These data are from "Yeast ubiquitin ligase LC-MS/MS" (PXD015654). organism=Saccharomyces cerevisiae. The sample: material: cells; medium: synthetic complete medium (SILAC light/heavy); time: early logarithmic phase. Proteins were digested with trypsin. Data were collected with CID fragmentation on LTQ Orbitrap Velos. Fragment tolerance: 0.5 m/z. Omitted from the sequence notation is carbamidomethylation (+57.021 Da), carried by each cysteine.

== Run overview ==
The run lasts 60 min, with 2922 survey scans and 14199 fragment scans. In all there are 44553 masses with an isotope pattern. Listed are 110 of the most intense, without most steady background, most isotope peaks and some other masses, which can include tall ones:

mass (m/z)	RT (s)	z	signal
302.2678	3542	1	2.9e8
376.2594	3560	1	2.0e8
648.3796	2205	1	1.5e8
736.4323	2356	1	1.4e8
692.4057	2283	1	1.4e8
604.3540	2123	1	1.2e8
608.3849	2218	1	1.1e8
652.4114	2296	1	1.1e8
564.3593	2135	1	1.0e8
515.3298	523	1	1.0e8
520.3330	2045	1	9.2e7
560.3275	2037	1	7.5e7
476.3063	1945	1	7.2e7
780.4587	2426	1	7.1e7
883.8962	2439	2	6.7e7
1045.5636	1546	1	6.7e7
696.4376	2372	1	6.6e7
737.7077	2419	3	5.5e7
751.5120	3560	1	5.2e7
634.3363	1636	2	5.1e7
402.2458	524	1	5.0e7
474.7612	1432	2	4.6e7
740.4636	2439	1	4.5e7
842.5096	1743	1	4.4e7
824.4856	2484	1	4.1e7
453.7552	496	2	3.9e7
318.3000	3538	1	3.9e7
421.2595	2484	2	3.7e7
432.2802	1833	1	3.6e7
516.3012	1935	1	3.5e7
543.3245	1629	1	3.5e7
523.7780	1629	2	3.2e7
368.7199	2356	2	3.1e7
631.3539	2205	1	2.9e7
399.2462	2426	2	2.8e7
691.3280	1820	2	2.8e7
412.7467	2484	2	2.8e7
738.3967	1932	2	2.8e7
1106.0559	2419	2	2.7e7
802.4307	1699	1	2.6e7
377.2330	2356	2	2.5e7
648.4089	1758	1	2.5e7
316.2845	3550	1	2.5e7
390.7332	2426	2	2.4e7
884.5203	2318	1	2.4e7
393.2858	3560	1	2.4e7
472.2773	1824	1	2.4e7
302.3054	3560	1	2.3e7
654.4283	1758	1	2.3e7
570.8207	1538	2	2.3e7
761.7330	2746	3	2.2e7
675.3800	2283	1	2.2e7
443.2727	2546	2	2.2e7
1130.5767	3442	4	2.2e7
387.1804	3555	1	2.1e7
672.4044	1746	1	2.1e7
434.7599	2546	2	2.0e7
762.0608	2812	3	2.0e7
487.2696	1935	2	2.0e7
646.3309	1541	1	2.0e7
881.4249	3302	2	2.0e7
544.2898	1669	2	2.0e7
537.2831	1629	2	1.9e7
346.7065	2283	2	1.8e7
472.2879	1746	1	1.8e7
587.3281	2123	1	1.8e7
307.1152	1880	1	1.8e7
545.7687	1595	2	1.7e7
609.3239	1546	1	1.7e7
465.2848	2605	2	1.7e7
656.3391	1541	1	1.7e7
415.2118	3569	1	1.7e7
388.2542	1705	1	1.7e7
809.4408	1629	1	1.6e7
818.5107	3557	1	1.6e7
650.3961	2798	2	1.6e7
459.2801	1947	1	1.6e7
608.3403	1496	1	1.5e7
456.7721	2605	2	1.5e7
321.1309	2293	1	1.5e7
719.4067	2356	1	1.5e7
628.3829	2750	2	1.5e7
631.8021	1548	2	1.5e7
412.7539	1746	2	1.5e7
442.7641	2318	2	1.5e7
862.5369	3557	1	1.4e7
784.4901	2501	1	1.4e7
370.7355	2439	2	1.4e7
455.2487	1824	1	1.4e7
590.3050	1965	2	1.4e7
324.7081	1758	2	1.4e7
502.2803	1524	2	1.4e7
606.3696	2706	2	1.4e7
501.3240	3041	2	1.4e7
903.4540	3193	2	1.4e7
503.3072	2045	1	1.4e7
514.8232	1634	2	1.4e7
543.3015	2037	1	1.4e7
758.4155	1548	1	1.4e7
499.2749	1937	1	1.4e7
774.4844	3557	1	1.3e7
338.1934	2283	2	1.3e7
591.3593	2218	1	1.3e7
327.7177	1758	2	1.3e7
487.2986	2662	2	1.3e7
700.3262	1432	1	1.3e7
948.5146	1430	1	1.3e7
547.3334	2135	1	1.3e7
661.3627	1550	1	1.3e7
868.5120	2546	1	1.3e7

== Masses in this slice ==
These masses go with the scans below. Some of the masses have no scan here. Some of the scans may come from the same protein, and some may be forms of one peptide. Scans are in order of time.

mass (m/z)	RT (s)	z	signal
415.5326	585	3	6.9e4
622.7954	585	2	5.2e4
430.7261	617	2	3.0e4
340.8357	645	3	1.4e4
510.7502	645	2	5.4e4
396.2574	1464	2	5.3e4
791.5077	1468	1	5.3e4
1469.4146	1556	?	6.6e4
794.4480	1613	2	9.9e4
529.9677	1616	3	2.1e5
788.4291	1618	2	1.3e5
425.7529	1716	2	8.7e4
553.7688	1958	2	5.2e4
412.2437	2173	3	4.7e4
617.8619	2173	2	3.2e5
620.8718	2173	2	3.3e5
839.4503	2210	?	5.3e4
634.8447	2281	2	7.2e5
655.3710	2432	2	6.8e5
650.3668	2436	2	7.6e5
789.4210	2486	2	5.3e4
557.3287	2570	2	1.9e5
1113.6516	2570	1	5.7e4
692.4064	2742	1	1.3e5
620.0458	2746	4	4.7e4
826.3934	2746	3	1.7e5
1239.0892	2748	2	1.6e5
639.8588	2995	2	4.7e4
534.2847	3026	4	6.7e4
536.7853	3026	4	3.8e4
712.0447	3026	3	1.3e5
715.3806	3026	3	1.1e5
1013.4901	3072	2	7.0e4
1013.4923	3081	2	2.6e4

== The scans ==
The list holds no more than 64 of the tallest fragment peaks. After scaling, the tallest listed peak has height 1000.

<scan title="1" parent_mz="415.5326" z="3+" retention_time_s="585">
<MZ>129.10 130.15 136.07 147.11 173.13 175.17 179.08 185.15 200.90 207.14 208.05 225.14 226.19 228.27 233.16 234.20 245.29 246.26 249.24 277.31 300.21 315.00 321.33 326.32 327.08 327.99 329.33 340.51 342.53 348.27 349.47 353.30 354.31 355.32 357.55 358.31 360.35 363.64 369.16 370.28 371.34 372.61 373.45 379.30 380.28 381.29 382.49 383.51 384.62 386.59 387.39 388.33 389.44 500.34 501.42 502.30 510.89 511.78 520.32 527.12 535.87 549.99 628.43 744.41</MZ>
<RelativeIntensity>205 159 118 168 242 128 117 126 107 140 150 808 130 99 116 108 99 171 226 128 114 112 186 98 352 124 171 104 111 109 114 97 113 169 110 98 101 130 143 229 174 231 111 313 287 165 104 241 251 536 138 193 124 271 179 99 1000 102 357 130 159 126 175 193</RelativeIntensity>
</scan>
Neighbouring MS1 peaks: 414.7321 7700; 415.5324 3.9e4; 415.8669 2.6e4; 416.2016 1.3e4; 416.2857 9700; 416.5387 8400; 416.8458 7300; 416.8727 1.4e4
Interpreted peaks: y_1 +K = 147.11, y_2 +V = 246.26, y_3 +N = 360.35, y_4 +C = 520.32, y_5²⁺ +H = 329.33, y_6 +S = 744.41, y_8²⁺ +YL = 510.89, y_9³⁺ +H = 386.59, b_2 +SH = 225.14, b_8²⁺ = 500.34, b_9²⁺ +V = 549.99, y_2-H2O = 228.27, b_2-H2O = 207.14, imm(Y) = 136.07
Ranking:
* SHYLSHCNVK	99%

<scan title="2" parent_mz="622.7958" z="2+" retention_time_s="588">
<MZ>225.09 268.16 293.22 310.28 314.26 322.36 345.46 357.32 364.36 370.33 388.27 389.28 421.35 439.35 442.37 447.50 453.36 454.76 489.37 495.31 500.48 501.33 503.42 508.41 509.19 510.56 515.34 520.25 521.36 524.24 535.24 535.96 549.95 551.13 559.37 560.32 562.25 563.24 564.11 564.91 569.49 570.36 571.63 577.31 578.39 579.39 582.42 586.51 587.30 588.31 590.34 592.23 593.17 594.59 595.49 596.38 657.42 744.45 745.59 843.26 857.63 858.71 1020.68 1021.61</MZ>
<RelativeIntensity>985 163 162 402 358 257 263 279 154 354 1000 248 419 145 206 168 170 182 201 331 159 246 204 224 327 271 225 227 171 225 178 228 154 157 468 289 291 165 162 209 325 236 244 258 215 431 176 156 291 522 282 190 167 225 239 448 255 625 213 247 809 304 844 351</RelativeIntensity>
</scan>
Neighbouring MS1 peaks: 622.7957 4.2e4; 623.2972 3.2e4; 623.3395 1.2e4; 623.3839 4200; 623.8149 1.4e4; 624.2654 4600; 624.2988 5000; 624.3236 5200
Same neutral mass as scan 1, in a different charge state and at about the same time. The peaks in common include that scan's b_2, y_4 and y_6.
Interpreted peaks: y_4 = 520.25, y_5 +H = 657.42, y_6 +S = 744.45, y_7 +L = 857.63, y_8 +Y = 1020.68, y_9²⁺ +H = 579.39, b_2 +SH = 225.09, b_3 +Y = 388.27, b_4 +L = 501.33, b_5 +S = 588.31, b_3-H2O = 370.33, b_3 isotope = 389.28, y_6 isotope = 745.59, y_7 isotope = 858.71, y_8 isotope = 1021.61
Ranking:
* SHYLSHCNVK	99%

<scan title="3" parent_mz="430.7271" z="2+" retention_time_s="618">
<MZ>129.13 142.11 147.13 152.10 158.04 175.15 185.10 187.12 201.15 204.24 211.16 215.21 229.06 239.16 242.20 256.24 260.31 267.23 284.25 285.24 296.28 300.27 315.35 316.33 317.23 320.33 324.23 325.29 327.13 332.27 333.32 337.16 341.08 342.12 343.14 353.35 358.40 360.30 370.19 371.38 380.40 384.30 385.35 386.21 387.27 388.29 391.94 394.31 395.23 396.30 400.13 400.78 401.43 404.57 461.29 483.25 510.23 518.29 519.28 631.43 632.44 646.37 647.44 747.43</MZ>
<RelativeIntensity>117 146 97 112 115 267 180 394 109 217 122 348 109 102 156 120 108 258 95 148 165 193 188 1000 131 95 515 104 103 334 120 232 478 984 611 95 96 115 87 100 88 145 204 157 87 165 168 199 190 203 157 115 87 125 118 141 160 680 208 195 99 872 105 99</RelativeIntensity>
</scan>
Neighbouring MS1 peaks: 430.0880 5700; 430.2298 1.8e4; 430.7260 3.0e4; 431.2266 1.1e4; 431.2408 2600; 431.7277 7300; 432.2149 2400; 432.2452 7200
Interpreted peaks: y_2 +NK[Label:13C(6)] = 267.23, y_4 +TD = 483.25, y_5 +Y = 646.37, y_6 +T = 747.43, b_2 +LT = 215.21, b_3-H2O = 360.30, b_4-H2O = 461.29, a_2 = 187.12, y_5 isotope = 647.44
Ranking:
* LTYTDNK[Label:13C(6)]	55%

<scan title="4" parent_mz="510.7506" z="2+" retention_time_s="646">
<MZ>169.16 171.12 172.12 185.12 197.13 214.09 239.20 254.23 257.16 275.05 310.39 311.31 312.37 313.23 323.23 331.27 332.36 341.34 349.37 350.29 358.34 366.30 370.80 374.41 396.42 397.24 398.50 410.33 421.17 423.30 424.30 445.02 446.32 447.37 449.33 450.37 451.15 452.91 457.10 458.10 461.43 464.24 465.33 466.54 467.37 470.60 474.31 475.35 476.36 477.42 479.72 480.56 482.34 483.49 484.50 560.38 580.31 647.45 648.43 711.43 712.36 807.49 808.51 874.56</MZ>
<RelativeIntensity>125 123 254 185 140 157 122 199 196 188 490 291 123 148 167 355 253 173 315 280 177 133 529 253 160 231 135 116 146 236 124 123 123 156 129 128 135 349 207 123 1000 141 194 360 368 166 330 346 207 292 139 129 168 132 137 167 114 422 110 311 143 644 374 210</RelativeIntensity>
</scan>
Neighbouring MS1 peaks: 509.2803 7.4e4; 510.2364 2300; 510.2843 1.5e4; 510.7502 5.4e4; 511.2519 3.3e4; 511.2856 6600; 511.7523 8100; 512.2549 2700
Interpreted peaks: y_2 +YK = 310.39, y_3 +L = 423.30, y_4 +H = 560.38, y_5 +S = 647.45, y_6 +C = 807.49, b_2 +VN = 214.09, b_3 +C = 374.41, b_6 +SHL = 711.43, b_7 +Y = 874.56, b_2-NH3 = 197.13, b_5-H2O = 580.31, b_4 or y_7²⁺ = 461.43, y_5 isotope = 648.43, b_6 isotope = 712.36, y_6 isotope = 808.51
Ranking:
* VNCSHLYK	99%

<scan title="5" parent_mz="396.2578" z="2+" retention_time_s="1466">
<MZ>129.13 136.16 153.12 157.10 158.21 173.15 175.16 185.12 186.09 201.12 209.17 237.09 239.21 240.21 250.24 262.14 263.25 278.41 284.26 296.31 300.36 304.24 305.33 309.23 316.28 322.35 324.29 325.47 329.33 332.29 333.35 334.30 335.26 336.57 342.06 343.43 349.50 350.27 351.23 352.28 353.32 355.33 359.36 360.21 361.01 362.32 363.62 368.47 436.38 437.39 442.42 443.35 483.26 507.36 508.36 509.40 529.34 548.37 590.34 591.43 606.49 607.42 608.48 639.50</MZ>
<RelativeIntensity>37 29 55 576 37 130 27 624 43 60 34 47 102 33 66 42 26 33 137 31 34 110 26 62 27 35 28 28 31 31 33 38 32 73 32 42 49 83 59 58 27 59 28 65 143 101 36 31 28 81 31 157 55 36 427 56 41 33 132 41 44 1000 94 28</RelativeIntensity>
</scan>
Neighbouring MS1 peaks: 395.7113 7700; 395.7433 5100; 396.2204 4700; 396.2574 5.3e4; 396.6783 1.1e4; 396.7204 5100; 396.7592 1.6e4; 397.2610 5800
Interpreted peaks: y_1 +K[Label:13C(6)] = 153.12, y_3 +GV = 309.23, y_4 +Q = 437.39, y_5 +A = 508.36, y_6 +V = 607.42, y_6²⁺ = 304.24, y_7²⁺ +L = 361.01, b_2 +AL = 185.12, b_3 +V = 284.26, b_4 +A = 355.33, b_5 +Q = 483.26, b_7 +GV = 639.50, y_1-NH3 = 136.16, y_6-NH3 = 590.34, a_2 = 157.10, y_5 isotope = 509.40, y_6-NH3 isotope = 591.43, y_6 isotope = 608.48
Ranking:
* ALVAQGVK[Label:13C(6)]	99%

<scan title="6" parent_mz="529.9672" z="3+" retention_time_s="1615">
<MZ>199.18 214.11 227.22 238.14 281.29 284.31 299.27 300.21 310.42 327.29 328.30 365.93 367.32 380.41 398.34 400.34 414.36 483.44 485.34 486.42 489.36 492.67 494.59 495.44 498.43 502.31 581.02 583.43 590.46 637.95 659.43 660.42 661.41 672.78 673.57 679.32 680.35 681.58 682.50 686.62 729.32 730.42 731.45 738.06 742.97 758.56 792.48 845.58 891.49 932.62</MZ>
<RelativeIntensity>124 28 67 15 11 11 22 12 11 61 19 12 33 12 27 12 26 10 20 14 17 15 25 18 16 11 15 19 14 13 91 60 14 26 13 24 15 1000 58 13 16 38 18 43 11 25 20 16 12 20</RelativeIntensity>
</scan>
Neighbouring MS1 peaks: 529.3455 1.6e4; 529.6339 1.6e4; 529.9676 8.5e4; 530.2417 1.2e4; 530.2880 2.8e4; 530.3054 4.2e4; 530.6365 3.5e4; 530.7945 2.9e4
Interpreted peaks: y_12²⁺ = 681.58, y_13²⁺ +I = 738.06, b_2 +LI = 227.22, y_7-H2O²⁺ = 414.36, a_2 = 199.18
Ranking:
* LISNNNSQK[Label:13C(6)]PYGLK[Label:13C(6)]	99%

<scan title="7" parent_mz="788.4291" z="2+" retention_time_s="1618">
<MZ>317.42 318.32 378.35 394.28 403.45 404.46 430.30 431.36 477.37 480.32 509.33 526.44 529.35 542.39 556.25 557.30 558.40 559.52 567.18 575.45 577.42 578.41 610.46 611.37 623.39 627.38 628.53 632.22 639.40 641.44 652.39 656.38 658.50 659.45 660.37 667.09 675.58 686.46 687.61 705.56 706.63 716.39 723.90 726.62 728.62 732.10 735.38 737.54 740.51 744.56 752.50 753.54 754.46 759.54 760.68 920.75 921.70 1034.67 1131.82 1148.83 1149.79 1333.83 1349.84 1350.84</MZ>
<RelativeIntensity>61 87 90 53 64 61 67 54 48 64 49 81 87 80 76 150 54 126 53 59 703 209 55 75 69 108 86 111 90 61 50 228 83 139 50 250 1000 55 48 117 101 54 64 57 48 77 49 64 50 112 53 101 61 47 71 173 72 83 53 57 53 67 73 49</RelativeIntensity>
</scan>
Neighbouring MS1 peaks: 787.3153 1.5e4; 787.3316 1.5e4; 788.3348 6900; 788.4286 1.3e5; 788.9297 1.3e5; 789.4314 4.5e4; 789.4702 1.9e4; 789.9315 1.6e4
Interpreted peaks: y_3 +GLK = 317.42, y_4 +Y = 480.32, y_5 +P = 577.42, y_6 +K = 705.56, y_8 +SQ = 920.75, y_9 +N = 1034.67, y_10 +N = 1148.83, y_11²⁺ +N = 632.22, y_12 +S = 1349.84, y_12²⁺ = 675.58, y_13²⁺ +I = 732.10, b_5 = 542.39, b_6 +N = 656.38, b_6-NH3 = 639.40, y_5 isotope = 578.41, y_8 isotope = 921.70, y_12 isotope = 1350.84
Ranking:
* LISNNNSQKPYGLK	99%

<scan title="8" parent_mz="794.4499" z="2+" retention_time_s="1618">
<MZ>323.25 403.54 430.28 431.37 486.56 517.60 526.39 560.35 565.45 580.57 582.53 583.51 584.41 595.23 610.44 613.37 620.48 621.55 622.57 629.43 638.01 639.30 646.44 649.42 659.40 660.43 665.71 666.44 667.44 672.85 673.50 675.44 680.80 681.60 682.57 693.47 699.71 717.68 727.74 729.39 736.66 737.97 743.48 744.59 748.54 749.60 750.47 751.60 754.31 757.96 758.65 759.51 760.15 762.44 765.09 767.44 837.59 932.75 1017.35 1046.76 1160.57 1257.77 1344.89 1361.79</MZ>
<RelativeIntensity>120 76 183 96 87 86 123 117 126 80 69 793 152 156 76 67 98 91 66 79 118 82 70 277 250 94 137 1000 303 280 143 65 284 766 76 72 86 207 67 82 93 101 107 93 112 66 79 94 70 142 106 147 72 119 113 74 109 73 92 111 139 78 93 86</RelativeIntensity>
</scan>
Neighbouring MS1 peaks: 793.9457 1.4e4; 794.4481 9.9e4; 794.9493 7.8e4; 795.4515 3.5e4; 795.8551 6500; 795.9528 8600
Relative to scan 7, the neutral mass is about 12.04 Da heavier. Shifted by that mass, divided by the ion's charge: that scan's y_6 to 717.68, y_8 to 932.75, y_9 to 1046.76, y_10 to 1160.57, y_11²⁺ to 638.01.
Interpreted peaks: y_3 +GLK[Label:13C(6)] = 323.25, y_4 +Y = 486.56, y_5 +P = 583.51, y_6 +K[Label:13C(6)] = 717.68, y_8 +SQ = 932.75, y_9 +N = 1046.76, y_10 +N = 1160.57, y_11²⁺ +N = 638.01, y_12 +S = 1361.79, y_12²⁺ = 681.60, y_13²⁺ +I = 737.97, b_7 = 743.48, y_5-H2O = 565.45, y_11-NH3 = 1257.77, b_6-NH3 = 639.30, y_5 isotope = 584.41
Ranking:
* LISNNNSQK[Label:13C(6)]PYGLK[Label:13C(6)]	99%

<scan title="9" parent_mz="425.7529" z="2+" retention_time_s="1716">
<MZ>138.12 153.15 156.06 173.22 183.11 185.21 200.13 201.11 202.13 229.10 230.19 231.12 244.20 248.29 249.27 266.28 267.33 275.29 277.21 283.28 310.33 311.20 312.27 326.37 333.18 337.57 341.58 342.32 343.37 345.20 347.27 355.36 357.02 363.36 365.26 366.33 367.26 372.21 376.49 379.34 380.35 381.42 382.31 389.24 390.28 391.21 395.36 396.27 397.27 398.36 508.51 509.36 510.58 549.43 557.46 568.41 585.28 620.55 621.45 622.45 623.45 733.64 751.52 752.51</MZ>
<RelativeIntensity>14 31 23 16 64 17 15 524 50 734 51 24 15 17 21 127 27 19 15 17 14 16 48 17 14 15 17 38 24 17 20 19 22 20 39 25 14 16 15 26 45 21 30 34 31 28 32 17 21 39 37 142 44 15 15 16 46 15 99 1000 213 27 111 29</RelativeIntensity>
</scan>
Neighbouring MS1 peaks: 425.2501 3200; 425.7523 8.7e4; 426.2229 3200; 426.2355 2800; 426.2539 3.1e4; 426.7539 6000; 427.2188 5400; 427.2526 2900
Interpreted peaks: y_1 +K[Label:13C(6)] = 153.15, y_2 +L = 266.28, y_3 +E = 395.36, y_4 +N = 509.36, y_5 +I = 622.45, y_6 +E = 751.52, b_2 +VE = 229.10, b_3 +I = 342.32, b_5 +NE = 585.28, y_2-NH3 = 249.27, a_2 = 201.11, y_5 isotope = 623.45, y_6 isotope = 752.51
Ranking:
* VEINELK[Label:13C(6)]	99%

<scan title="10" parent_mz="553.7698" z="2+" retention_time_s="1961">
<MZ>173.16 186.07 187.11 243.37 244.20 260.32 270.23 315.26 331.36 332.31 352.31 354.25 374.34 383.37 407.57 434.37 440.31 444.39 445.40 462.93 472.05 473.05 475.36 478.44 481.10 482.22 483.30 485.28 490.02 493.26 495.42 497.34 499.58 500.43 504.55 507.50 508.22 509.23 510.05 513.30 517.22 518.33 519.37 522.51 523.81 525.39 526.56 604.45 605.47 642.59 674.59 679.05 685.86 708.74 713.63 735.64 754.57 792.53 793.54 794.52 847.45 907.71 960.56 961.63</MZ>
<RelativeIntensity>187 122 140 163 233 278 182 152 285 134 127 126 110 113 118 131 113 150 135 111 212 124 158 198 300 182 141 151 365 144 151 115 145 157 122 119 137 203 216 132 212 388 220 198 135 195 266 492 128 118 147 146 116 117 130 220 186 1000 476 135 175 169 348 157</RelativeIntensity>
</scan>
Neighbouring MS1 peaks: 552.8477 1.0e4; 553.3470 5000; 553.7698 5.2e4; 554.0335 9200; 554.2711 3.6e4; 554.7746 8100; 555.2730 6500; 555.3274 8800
Interpreted peaks: y_2 +IK = 260.32, y_3 +A = 331.36, y_4 +I = 444.39, y_5 +C = 604.45, y_6 +M = 735.64, y_7 +G = 792.53, y_9²⁺ +GE = 490.02, y_10²⁺ +G = 518.33, b_3 +AGG = 186.07, b_4 +E = 315.26, b_9 = 847.45, b_10 +I = 960.56, b_5-H2O = 354.25, b_6-H2O = 485.28, y_5 isotope = 605.47, y_7 isotope = 793.54, b_10 isotope = 961.63
Ranking:
* AGGEGMCIAIK	99%

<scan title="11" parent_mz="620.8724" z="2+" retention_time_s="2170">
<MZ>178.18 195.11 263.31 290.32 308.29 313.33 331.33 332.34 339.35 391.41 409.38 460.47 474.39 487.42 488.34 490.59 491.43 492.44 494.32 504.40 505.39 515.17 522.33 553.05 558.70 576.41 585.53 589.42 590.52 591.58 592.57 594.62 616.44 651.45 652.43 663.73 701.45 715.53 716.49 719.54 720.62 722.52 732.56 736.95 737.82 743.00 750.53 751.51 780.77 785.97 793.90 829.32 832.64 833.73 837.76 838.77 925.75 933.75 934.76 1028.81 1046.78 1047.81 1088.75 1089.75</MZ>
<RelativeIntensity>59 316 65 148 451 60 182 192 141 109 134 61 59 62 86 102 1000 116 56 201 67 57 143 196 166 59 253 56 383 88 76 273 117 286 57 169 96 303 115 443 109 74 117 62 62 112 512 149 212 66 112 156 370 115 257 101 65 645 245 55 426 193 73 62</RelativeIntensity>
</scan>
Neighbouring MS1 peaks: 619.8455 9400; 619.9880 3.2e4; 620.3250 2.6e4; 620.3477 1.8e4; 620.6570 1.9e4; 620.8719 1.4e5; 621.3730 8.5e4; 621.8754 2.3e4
Interpreted peaks: y_4 = 491.43, y_5 +V = 590.52, y_6 +E = 719.54, y_7 +L = 832.64, y_8 +T = 933.75, y_9 +L = 1046.78, b_2 +GH = 195.11, b_3 +L = 308.29, b_4 +T = 409.38, b_5 +L = 522.33, b_6 +E = 651.45, b_7 +V = 750.53, b_10 +PLQ = 1088.75, y_2-H2O = 263.31, y_4-NH3 = 474.39, y_9-H2O = 1028.81, b_2-NH3 = 178.18, b_3-H2O = 290.32, b_4-H2O = 391.41, b_5-H2O = 504.40, b_7-H2O = 732.56, a_5 = 494.32, a_7 = 722.52, y_4 isotope = 492.44, y_5 isotope = 591.58, b_6 isotope = 652.43, y_6 isotope = 720.62, b_7 isotope = 751.51, y_7 isotope = 833.73, y_8 isotope = 934.76, y_9 isotope = 1047.81, b_10 isotope = 1089.75
Ranking:
* GHLTLEVPLQK[Label:13C(6)]	99%

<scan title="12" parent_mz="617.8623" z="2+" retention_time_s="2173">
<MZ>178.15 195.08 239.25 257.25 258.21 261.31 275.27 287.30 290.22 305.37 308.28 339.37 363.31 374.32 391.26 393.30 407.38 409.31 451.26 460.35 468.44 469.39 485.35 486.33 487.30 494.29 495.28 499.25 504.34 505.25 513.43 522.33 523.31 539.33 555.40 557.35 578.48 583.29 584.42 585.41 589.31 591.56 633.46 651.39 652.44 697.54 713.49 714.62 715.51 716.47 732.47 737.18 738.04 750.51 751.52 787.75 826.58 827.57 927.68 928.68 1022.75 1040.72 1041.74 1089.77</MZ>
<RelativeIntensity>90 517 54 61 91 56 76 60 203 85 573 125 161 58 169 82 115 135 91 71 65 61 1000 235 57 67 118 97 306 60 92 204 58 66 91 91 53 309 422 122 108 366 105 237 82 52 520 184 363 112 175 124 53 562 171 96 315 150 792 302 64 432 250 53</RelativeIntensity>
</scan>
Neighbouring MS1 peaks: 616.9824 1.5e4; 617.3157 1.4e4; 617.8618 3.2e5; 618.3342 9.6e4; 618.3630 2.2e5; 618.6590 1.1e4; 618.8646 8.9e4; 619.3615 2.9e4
Against scan 11, the neutral mass is about 6.02 Da lighter. The peaks in common include that scan's b_2, b_3, b_4, b_5, b_6 and b_7. Moved by the same mass: that scan's y_4 to 485.35, y_5 to 584.42, y_6 to 713.49, y_7 to 826.58, y_8 to 927.68.
Interpreted peaks: y_2 +QK = 275.27, y_4 +PL = 485.35, y_5 +V = 584.42, y_6 +E = 713.49, y_7 +L = 826.58, y_8 +T = 927.68, y_9 +L = 1040.72, b_2 +GH = 195.08, b_3 +L = 308.28, b_4 +T = 409.31, b_5 +L = 522.33, b_6 +E = 651.39, b_7 +V = 750.51, y_2-H2O = 257.25, y_2-NH3 = 258.21, y_4-NH3 = 468.44, y_9-H2O = 1022.75, b_2-NH3 = 178.15, b_3-H2O = 290.22, b_4-H2O = 391.26, b_5-H2O = 504.34, b_6-H2O = 633.46, b_7-H2O = 732.47, a_5 = 494.29, y_4 isotope = 486.33, b_5-H2O isotope = 505.25, b_5 isotope = 523.31, y_5 isotope = 585.41, b_6 isotope = 652.44, y_6 isotope = 714.62, b_7 isotope = 751.52, y_7 isotope = 827.57, y_8 isotope = 928.68, y_9 isotope = 1041.74
Ranking:
* GHLTLEVPLQK	99%

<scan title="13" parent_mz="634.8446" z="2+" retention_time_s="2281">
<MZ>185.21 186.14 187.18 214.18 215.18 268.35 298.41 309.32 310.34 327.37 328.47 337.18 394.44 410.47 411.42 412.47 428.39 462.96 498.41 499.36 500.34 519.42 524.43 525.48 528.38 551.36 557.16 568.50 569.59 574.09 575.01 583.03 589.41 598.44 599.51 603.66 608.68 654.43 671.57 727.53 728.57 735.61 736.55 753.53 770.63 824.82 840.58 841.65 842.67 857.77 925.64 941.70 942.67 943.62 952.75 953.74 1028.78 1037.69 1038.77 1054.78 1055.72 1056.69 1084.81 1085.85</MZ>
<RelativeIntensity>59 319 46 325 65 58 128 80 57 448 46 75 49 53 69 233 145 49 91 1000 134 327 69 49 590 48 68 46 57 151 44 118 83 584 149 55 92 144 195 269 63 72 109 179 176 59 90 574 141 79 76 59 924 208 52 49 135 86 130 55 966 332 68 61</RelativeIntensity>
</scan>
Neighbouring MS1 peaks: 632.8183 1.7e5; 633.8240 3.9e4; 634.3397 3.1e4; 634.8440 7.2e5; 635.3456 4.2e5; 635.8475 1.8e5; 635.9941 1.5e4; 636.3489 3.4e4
Interpreted peaks: y_1 +R[Label:13C(6)15N(4)] = 185.21, y_2 +L = 298.41, y_3 +N = 412.47, y_4 +S = 499.36, y_5 +V = 598.44, y_6 +E = 727.53, y_7 +N = 841.65, y_8 +T = 942.67, y_9 +L = 1055.72, y_9²⁺ = 528.38, b_2 +NV = 214.18, b_3 +L = 327.37, b_4 +T = 428.39, b_6 +NE = 671.57, b_7 +V = 770.63, b_8 +S = 857.77, b_10 +NL = 1084.81, y_3-H2O = 394.44, y_8-NH3 = 925.64, y_9-H2O = 1037.69, y_9-NH3 = 1038.77, b_3-H2O = 309.32, b_4-H2O = 410.47, b_4-NH3 = 411.42, b_5-H2O = 524.43, b_6-NH3 = 654.43, b_7-NH3 = 753.53, b_8-NH3 = 840.58, a_2 = 186.14, y_4 isotope = 500.34, y_5 isotope = 599.51, y_6 isotope = 728.57, y_7 isotope = 842.67, y_8 isotope = 943.62, y_9 isotope = 1056.69
Ranking:
* NVLTNEVSNLR[Label:13C(6)15N(4)]	99%

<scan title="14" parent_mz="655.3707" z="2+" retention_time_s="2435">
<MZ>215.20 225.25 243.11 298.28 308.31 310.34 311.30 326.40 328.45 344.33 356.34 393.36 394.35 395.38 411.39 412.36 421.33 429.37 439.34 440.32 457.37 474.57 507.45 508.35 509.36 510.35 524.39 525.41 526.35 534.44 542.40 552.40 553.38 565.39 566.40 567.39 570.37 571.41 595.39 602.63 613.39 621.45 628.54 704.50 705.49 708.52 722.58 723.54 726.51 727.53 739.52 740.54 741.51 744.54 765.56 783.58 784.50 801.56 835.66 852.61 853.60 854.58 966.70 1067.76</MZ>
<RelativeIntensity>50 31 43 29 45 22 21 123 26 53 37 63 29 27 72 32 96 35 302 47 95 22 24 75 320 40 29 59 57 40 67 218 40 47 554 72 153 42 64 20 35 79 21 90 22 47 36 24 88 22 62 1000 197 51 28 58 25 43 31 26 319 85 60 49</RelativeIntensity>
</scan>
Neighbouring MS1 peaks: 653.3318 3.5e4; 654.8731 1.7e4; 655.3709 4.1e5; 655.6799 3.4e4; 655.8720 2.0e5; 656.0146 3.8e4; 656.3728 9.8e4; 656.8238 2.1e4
Interpreted peaks: y_2 +LR[Label:13C(6)15N(4)] = 298.28, y_3 +N = 412.36, y_4 +P = 509.36, y_5 +G = 566.40, y_7 +SS = 740.54, y_8 +L = 853.60, y_9 +L = 966.70, y_10 +T = 1067.76, y_10²⁺ = 534.44, b_3 +ELT = 344.33, b_4 +L = 457.37, b_5 +L = 570.37, b_7 +SS = 744.54, b_8 +G = 801.56, y_8-H2O = 835.66, b_2-H2O = 225.25, b_3-H2O = 326.40, b_4-H2O = 439.34, b_5-H2O = 552.40, b_7-H2O = 726.51, b_8-H2O = 783.58, a_2 = 215.20, a_4 = 429.37, a_5 = 542.40, b_4-H2O isotope = 440.32, y_4 isotope = 510.35, b_5-H2O isotope = 553.38, y_5 isotope = 567.39, b_5 isotope = 571.41, b_7-H2O isotope = 727.53, y_7 isotope = 741.51, b_8-H2O isotope = 784.50, y_8 isotope = 854.58
Ranking:
* ELTLLSSGPNLR[Label:13C(6)15N(4)]	99%

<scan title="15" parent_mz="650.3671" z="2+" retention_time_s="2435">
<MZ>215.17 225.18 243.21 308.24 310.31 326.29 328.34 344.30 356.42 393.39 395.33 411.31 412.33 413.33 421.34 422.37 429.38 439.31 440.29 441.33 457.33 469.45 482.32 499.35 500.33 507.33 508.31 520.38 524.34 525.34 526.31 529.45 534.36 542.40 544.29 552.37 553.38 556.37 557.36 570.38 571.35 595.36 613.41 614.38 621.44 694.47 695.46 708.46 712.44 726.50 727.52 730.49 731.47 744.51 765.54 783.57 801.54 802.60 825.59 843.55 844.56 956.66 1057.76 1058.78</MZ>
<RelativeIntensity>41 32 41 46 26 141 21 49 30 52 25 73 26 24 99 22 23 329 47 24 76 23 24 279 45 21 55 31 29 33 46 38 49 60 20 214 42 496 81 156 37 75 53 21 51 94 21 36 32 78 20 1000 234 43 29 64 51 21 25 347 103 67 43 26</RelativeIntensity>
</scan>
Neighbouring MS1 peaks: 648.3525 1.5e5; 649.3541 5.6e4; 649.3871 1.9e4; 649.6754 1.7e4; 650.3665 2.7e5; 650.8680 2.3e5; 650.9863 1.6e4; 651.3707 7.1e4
Compared with scan 14, the neutral mass is about 10.01 Da lighter. Recurring here: scan 14's b_3, b_4, b_5, b_7 and b_8. Shifted by that mass: scan 14's y_4 to 499.35, y_5 to 556.37, y_7 to 730.49, y_8 to 843.55, y_9 to 956.66.
Interpreted peaks: y_4 = 499.35, y_5 +G = 556.37, y_7 +SS = 730.49, y_8 +L = 843.55, y_9 +L = 956.66, y_10 +T = 1057.76, b_2 +EL = 243.21, b_3 +T = 344.30, b_4 +L = 457.33, b_5 +L = 570.38, b_7 +SS = 744.51, b_8 +G = 801.54, y_4-NH3 = 482.32, y_7-H2O = 712.44, y_8-H2O = 825.59, b_2-H2O = 225.18, b_3-H2O = 326.29, b_4-H2O = 439.31, b_5-H2O = 552.37, b_7-H2O = 726.50, b_8-H2O = 783.57, a_2 = 215.17, a_4 = 429.38, a_5 = 542.40, b_4-H2O isotope = 440.29, y_4 isotope = 500.33, b_5-H2O isotope = 553.38, y_5 isotope = 557.36, b_5 isotope = 571.35, b_7-H2O isotope = 727.52, y_7 isotope = 731.47, b_8 isotope = 802.60, y_8 isotope = 844.56, y_10 isotope = 1058.78
Ranking:
* ELTLLSSGPNLR	99%

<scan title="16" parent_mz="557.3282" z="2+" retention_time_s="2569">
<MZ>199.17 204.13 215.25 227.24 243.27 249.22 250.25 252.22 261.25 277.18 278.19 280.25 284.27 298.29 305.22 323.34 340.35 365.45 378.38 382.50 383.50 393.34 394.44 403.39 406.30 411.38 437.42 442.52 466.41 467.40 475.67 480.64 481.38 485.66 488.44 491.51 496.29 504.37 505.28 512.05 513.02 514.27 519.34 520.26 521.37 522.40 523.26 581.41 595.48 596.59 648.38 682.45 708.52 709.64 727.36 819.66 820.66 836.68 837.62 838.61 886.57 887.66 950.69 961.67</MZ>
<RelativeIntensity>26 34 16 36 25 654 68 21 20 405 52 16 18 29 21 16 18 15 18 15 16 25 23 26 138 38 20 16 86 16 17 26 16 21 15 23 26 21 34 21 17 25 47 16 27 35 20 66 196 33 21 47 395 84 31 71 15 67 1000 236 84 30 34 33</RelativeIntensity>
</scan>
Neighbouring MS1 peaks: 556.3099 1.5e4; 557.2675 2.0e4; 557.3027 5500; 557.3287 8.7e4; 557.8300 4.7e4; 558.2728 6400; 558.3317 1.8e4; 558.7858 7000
Interpreted peaks: y_2 +VK[Label:13C(6)] = 252.22, y_4 +TL = 466.41, y_5 +E = 595.48, y_5²⁺ = 298.29, y_6 +I = 708.52, y_7 +E = 837.62, y_8 +L = 950.69, b_2 +YL = 277.18, b_3 +E = 406.30, b_4 +I = 519.34, b_5 +E = 648.38, b_8 +TLV = 961.67, y_7-H2O = 819.66, a_2 = 249.22, y_4 isotope = 467.40, b_4 isotope = 520.26, y_5 isotope = 596.59, y_6 isotope = 709.64, y_7 isotope = 838.61
Ranking:
* YLEIETLVK[Label:13C(6)]	99%

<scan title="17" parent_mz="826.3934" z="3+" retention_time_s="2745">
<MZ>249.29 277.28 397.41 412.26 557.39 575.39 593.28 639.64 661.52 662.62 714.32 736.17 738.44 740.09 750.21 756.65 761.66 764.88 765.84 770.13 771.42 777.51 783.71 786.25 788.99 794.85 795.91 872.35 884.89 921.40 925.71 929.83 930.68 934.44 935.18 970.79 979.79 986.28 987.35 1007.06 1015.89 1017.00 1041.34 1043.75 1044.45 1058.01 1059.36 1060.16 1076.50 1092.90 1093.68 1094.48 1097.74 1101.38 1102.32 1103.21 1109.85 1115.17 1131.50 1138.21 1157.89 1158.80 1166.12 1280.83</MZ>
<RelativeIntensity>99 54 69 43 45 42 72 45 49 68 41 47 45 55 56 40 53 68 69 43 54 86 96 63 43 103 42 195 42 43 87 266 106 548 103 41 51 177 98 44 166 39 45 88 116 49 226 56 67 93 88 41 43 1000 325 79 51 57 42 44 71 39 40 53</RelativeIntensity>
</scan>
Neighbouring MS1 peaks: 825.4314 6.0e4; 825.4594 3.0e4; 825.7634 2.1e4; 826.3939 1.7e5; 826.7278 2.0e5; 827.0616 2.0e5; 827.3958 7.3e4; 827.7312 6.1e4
Interpreted peaks: y_3 +HLK = 397.41, y_14²⁺ = 872.35, y_15²⁺ +D = 929.83, y_16²⁺ +I = 986.28, y_17²⁺ +D = 1043.75, y_18²⁺ +D = 1101.38, b_2 +YL = 277.28, b_19²⁺ = 1166.12, y_8-H2O = 934.44, a_2 = 249.29
Ranking:
* YLDDIDTMYHEESQNLIHLK	90%

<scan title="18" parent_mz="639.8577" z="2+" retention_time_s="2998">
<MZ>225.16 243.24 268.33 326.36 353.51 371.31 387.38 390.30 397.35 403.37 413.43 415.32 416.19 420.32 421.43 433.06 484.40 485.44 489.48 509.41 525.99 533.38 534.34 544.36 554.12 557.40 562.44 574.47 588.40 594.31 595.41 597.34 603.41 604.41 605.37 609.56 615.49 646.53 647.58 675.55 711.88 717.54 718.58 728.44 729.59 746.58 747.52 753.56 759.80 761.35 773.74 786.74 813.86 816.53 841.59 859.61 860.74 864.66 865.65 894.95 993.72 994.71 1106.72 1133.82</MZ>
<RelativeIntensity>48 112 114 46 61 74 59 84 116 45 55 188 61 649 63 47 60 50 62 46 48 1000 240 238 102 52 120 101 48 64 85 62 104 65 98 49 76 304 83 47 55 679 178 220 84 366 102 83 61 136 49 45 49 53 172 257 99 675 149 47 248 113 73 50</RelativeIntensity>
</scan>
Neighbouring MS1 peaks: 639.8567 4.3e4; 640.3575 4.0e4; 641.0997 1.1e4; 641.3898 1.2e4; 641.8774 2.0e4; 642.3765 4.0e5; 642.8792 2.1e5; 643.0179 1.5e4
Interpreted peaks: y_3 +CLK = 420.32, y_4 +I = 533.38, y_5 +I = 646.53, y_6 +A = 717.54, y_7 +F = 864.66, y_7²⁺ = 433.06, y_8 +E = 993.72, y_9 +L = 1106.72, y_9²⁺ = 554.12, b_4 = 415.32, b_5 +F = 562.44, b_7 +AI = 746.58, b_8 +I = 859.61, y_2-NH3 = 243.24, y_3-NH3 = 403.37, y_10-H2O²⁺ = 595.41, b_3-H2O = 268.33, b_4-H2O = 397.35, b_5-H2O = 544.36, b_6-H2O = 615.49, b_7-H2O = 728.44, b_8-H2O = 841.59, a_4 = 387.38, b_4 isotope = 416.19, y_3 isotope = 421.43, y_4 isotope = 534.34, y_5 isotope = 647.58, y_6 isotope = 718.58, b_7-H2O isotope = 729.59, b_7 isotope = 747.52, b_8 isotope = 860.74, y_7 isotope = 865.65, y_8 isotope = 994.71
Ranking:
* ATLEFAIICLK	99%

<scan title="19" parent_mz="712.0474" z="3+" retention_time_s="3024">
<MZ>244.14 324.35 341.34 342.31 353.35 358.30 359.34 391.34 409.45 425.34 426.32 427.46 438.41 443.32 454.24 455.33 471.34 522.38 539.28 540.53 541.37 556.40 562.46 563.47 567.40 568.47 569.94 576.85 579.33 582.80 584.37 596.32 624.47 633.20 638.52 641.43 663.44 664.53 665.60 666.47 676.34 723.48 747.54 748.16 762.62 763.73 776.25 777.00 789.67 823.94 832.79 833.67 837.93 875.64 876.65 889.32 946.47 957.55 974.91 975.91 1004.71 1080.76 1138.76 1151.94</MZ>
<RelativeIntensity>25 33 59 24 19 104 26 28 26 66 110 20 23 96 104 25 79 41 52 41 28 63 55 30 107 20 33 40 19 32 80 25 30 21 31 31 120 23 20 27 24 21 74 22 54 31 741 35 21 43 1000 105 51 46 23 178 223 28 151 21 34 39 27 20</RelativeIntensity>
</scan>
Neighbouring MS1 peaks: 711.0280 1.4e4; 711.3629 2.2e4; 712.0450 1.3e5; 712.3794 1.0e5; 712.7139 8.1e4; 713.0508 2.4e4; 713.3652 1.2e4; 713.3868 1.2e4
Interpreted peaks: y_3 +HLR = 425.34, y_4 +H = 562.46, y_5 +T = 663.44, y_6 +V = 762.62, y_7 +I = 875.64, y_7²⁺ = 438.41, y_8 +E = 1004.71, y_12²⁺ = 747.54, y_13²⁺ +G = 776.25, y_14²⁺ +L = 832.79, y_15²⁺ +I = 889.32, y_16²⁺ +N = 946.47, y_17²⁺ +G = 974.91, b_2 +WG = 244.14, b_3 +N = 358.30, b_4 +I = 471.34, b_5 +L = 584.37, b_6 +G = 641.43, b_4-NH3 = 454.24, b_7-NH3 = 723.48, a_4 = 443.32, b_5-NH3 or y_9-H2O²⁺ = 567.40, b_3 isotope = 359.34, b_4-NH3 isotope = 455.33, y_5 isotope = 664.53, y_6 isotope = 763.73, y_7 isotope = 876.65
Ranking:
* WGNILGVNEFEIVTHHLR	99%

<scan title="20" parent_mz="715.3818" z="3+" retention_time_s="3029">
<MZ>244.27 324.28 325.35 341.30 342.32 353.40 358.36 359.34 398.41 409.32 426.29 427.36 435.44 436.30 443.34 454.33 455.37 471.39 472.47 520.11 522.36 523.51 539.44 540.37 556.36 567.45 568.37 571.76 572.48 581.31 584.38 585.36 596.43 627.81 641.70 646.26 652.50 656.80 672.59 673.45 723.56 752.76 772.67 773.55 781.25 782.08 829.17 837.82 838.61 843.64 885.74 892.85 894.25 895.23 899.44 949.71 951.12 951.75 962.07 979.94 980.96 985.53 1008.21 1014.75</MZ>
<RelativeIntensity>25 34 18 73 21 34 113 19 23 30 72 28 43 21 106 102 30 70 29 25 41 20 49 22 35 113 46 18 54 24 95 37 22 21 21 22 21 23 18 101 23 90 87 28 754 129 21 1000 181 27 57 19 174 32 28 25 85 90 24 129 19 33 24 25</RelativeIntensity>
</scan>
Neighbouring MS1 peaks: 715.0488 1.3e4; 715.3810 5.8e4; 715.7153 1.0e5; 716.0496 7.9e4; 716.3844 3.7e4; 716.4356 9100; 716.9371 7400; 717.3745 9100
Compared with scan 19, the neutral mass is about 10.00 Da heavier. Shared peaks include scan 19's b_2, b_3, b_4 and b_5. Moved by the same mass: that scan's y_3 to 435.44, y_4 to 572.48, y_5 to 673.45, y_6 to 772.67, y_7 to 885.74.
Interpreted peaks: y_3 +HLR[Label:13C(6)15N(4)] = 435.44, y_4 +H = 572.48, y_5 +T = 673.45, y_6 +V = 772.67, y_7 +I = 885.74, y_8 +E = 1014.75, y_12²⁺ = 752.76, y_13²⁺ +G = 781.25, y_14²⁺ +L = 837.82, y_15²⁺ +I = 894.25, y_16²⁺ +N = 951.12, y_17²⁺ +G = 979.94, b_2 +WG = 244.27, b_3 +N = 358.36, b_4 +I = 471.39, b_5 +L = 584.38, b_3-NH3 = 341.30, b_4-NH3 = 454.33, b_5-NH3 = 567.45, b_7-NH3 = 723.56, a_4 or y_7²⁺ = 443.34, b_3 isotope = 359.34, b_4-NH3 isotope = 455.37, b_4 isotope = 472.47, b_5-NH3 isotope = 568.37, b_5 isotope = 585.36, y_6 isotope = 773.55
Ranking:
* WGNILGVNEFEIVTHHLR[Label:13C(6)15N(4)]	99%

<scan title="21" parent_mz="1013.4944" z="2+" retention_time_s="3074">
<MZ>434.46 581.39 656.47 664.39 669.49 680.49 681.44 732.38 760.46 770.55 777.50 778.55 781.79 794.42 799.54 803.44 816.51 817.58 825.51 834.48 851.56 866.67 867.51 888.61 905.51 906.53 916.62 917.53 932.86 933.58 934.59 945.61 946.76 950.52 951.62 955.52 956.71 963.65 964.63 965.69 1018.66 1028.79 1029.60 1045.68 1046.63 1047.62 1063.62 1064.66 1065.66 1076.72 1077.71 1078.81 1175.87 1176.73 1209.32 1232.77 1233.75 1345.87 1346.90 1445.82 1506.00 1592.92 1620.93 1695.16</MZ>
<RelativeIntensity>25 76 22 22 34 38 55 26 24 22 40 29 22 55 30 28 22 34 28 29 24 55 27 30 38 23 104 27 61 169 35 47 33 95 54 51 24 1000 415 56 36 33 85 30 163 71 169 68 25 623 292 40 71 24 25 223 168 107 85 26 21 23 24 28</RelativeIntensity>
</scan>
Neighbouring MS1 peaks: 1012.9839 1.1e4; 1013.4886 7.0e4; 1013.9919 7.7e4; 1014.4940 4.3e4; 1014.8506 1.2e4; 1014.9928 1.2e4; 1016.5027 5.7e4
Interpreted peaks: y_3 +TWK = 434.46, y_4 +F = 581.39, y_5 +V = 680.49, y_8 +PGE = 963.65, y_9 +L = 1076.72, y_10 +V = 1175.87, y_11 +G = 1232.77, y_12 +L = 1345.87, y_13 +C = 1506.00, b_5 = 681.44, b_6 +L = 794.42, b_7 +G = 851.56, b_8 +V = 950.52, b_9 +L = 1063.62, b_13 = 1445.82, b_14 +F = 1592.92, y_8-H2O = 945.61, b_5-NH3 = 664.39, b_6-NH3 = 777.50, b_7-NH3 = 834.48, b_8-NH3 = 933.58, b_9-H2O = 1045.68, b_9-NH3 = 1046.63, b_8-NH3 isotope = 934.59, y_8-H2O isotope = 946.76, b_8 isotope = 951.62, y_8 isotope = 964.63, b_9-NH3 isotope = 1047.62, b_9 isotope = 1064.66, y_9 isotope = 1077.71, y_10 isotope = 1176.73, y_11 isotope = 1233.75, y_12 isotope = 1346.90
Ranking:
* YNENCLGVLPGEVFTWK	99%

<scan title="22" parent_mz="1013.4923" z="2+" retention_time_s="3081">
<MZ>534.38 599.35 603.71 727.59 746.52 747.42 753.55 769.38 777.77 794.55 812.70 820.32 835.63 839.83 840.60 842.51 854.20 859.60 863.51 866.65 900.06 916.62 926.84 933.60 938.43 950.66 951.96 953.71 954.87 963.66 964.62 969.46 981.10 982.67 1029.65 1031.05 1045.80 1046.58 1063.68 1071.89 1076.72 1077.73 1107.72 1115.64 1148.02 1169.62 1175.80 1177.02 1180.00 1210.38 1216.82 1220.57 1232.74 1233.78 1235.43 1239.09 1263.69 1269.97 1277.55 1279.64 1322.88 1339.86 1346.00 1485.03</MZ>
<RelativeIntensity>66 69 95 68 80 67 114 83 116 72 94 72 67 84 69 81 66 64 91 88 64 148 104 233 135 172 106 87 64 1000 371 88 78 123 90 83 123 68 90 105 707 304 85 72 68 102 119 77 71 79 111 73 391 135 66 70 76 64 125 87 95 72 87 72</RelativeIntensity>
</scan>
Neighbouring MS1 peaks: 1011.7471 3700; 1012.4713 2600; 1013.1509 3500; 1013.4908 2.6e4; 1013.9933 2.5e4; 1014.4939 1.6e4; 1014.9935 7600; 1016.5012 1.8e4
Same precursor as scan 21 and at about the same time. Recurring here: scan 21's b_6, b_8, b_9, y_8, y_9, y_10, y_11 and y_12.
Interpreted peaks: y_7 = 866.65, y_8 +P = 963.66, y_9 +L = 1076.72, y_10 +V = 1175.80, y_11 +G = 1232.74, y_12 +L = 1346.00, y_13²⁺ +C = 753.55, b_6 = 794.55, b_8 +GV = 950.66, b_9 +L = 1063.68, b_8-NH3 = 933.60, y_8 isotope = 964.62, y_9 isotope = 1077.73, y_11 isotope = 1233.78
Ranking:
* YNENCLGVLPGEVFTWK	90%

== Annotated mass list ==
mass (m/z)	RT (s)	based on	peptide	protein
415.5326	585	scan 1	SHYLSHCNVK	NCE103
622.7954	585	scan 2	SHYLSHCNVK	NCE103
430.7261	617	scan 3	LTYTDNK[Label:13C(6)] (uncertain)	ARG1, if the peptide is right
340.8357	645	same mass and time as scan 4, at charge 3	VNCSHLYK	NCE103
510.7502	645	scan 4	VNCSHLYK	NCE103
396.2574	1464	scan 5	ALVAQGVK[Label:13C(6)]	GDH1
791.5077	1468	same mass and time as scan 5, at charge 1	ALVAQGVK[Label:13C(6)]	GDH1
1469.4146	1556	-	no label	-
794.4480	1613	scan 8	LISNNNSQK[Label:13C(6)]PYGLK[Label:13C(6)]	MMT1
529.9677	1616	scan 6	LISNNNSQK[Label:13C(6)]PYGLK[Label:13C(6)]	MMT1
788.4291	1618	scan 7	LISNNNSQKPYGLK	MMT1
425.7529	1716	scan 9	VEINELK[Label:13C(6)]	MMT1
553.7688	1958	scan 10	AGGEGMCIAIK	MMT1
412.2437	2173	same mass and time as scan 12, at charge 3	GHLTLEVPLQK	MMT1
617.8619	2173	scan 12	GHLTLEVPLQK	MMT1
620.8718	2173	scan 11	GHLTLEVPLQK[Label:13C(6)]	MMT1
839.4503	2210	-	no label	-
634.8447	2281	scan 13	NVLTNEVSNLR[Label:13C(6)15N(4)]	MMT1
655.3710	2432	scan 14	ELTLLSSGPNLR[Label:13C(6)15N(4)]	MMT1
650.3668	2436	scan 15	ELTLLSSGPNLR	MMT1
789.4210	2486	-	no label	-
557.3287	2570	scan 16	YLEIETLVK[Label:13C(6)]	MMT1
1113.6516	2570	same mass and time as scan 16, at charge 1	YLEIETLVK[Label:13C(6)]	MMT1
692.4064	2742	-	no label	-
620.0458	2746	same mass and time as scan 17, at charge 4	YLDDIDTMYHEESQNLIHLK	NCE103
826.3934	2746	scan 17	YLDDIDTMYHEESQNLIHLK	NCE103
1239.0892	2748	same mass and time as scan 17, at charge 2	YLDDIDTMYHEESQNLIHLK	NCE103
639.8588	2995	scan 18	ATLEFAIICLK	NCE103
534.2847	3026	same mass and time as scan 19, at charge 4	WGNILGVNEFEIVTHHLR	MMT1
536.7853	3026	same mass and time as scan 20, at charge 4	WGNILGVNEFEIVTHHLR[Label:13C(6)15N(4)]	MMT1
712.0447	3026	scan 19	WGNILGVNEFEIVTHHLR	MMT1
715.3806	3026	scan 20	WGNILGVNEFEIVTHHLR[Label:13C(6)15N(4)]	MMT1
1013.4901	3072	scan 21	YNENCLGVLPGEVFTWK	NCE103
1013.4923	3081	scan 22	YNENCLGVLPGEVFTWK	NCE103

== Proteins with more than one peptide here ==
- Scans 1, 2, 4, 17, 18, 21 and 22: 5 peptides of Carbonic anhydrase (NCE103, P53615). These scans cover residues 62-78, 93-103, 132-159 and 165-174 of its 221 residues.
- Scans 6, 7, 8, 9, 10, 11, 12, 13, 14, 15, 16, 19 and 20: 8 peptides of Mitochondrial metal transporter 1 (MMT1, Q03218). These scans cover residues 53-59, 368-378, 392-400 and 406-471 of its 510 residues.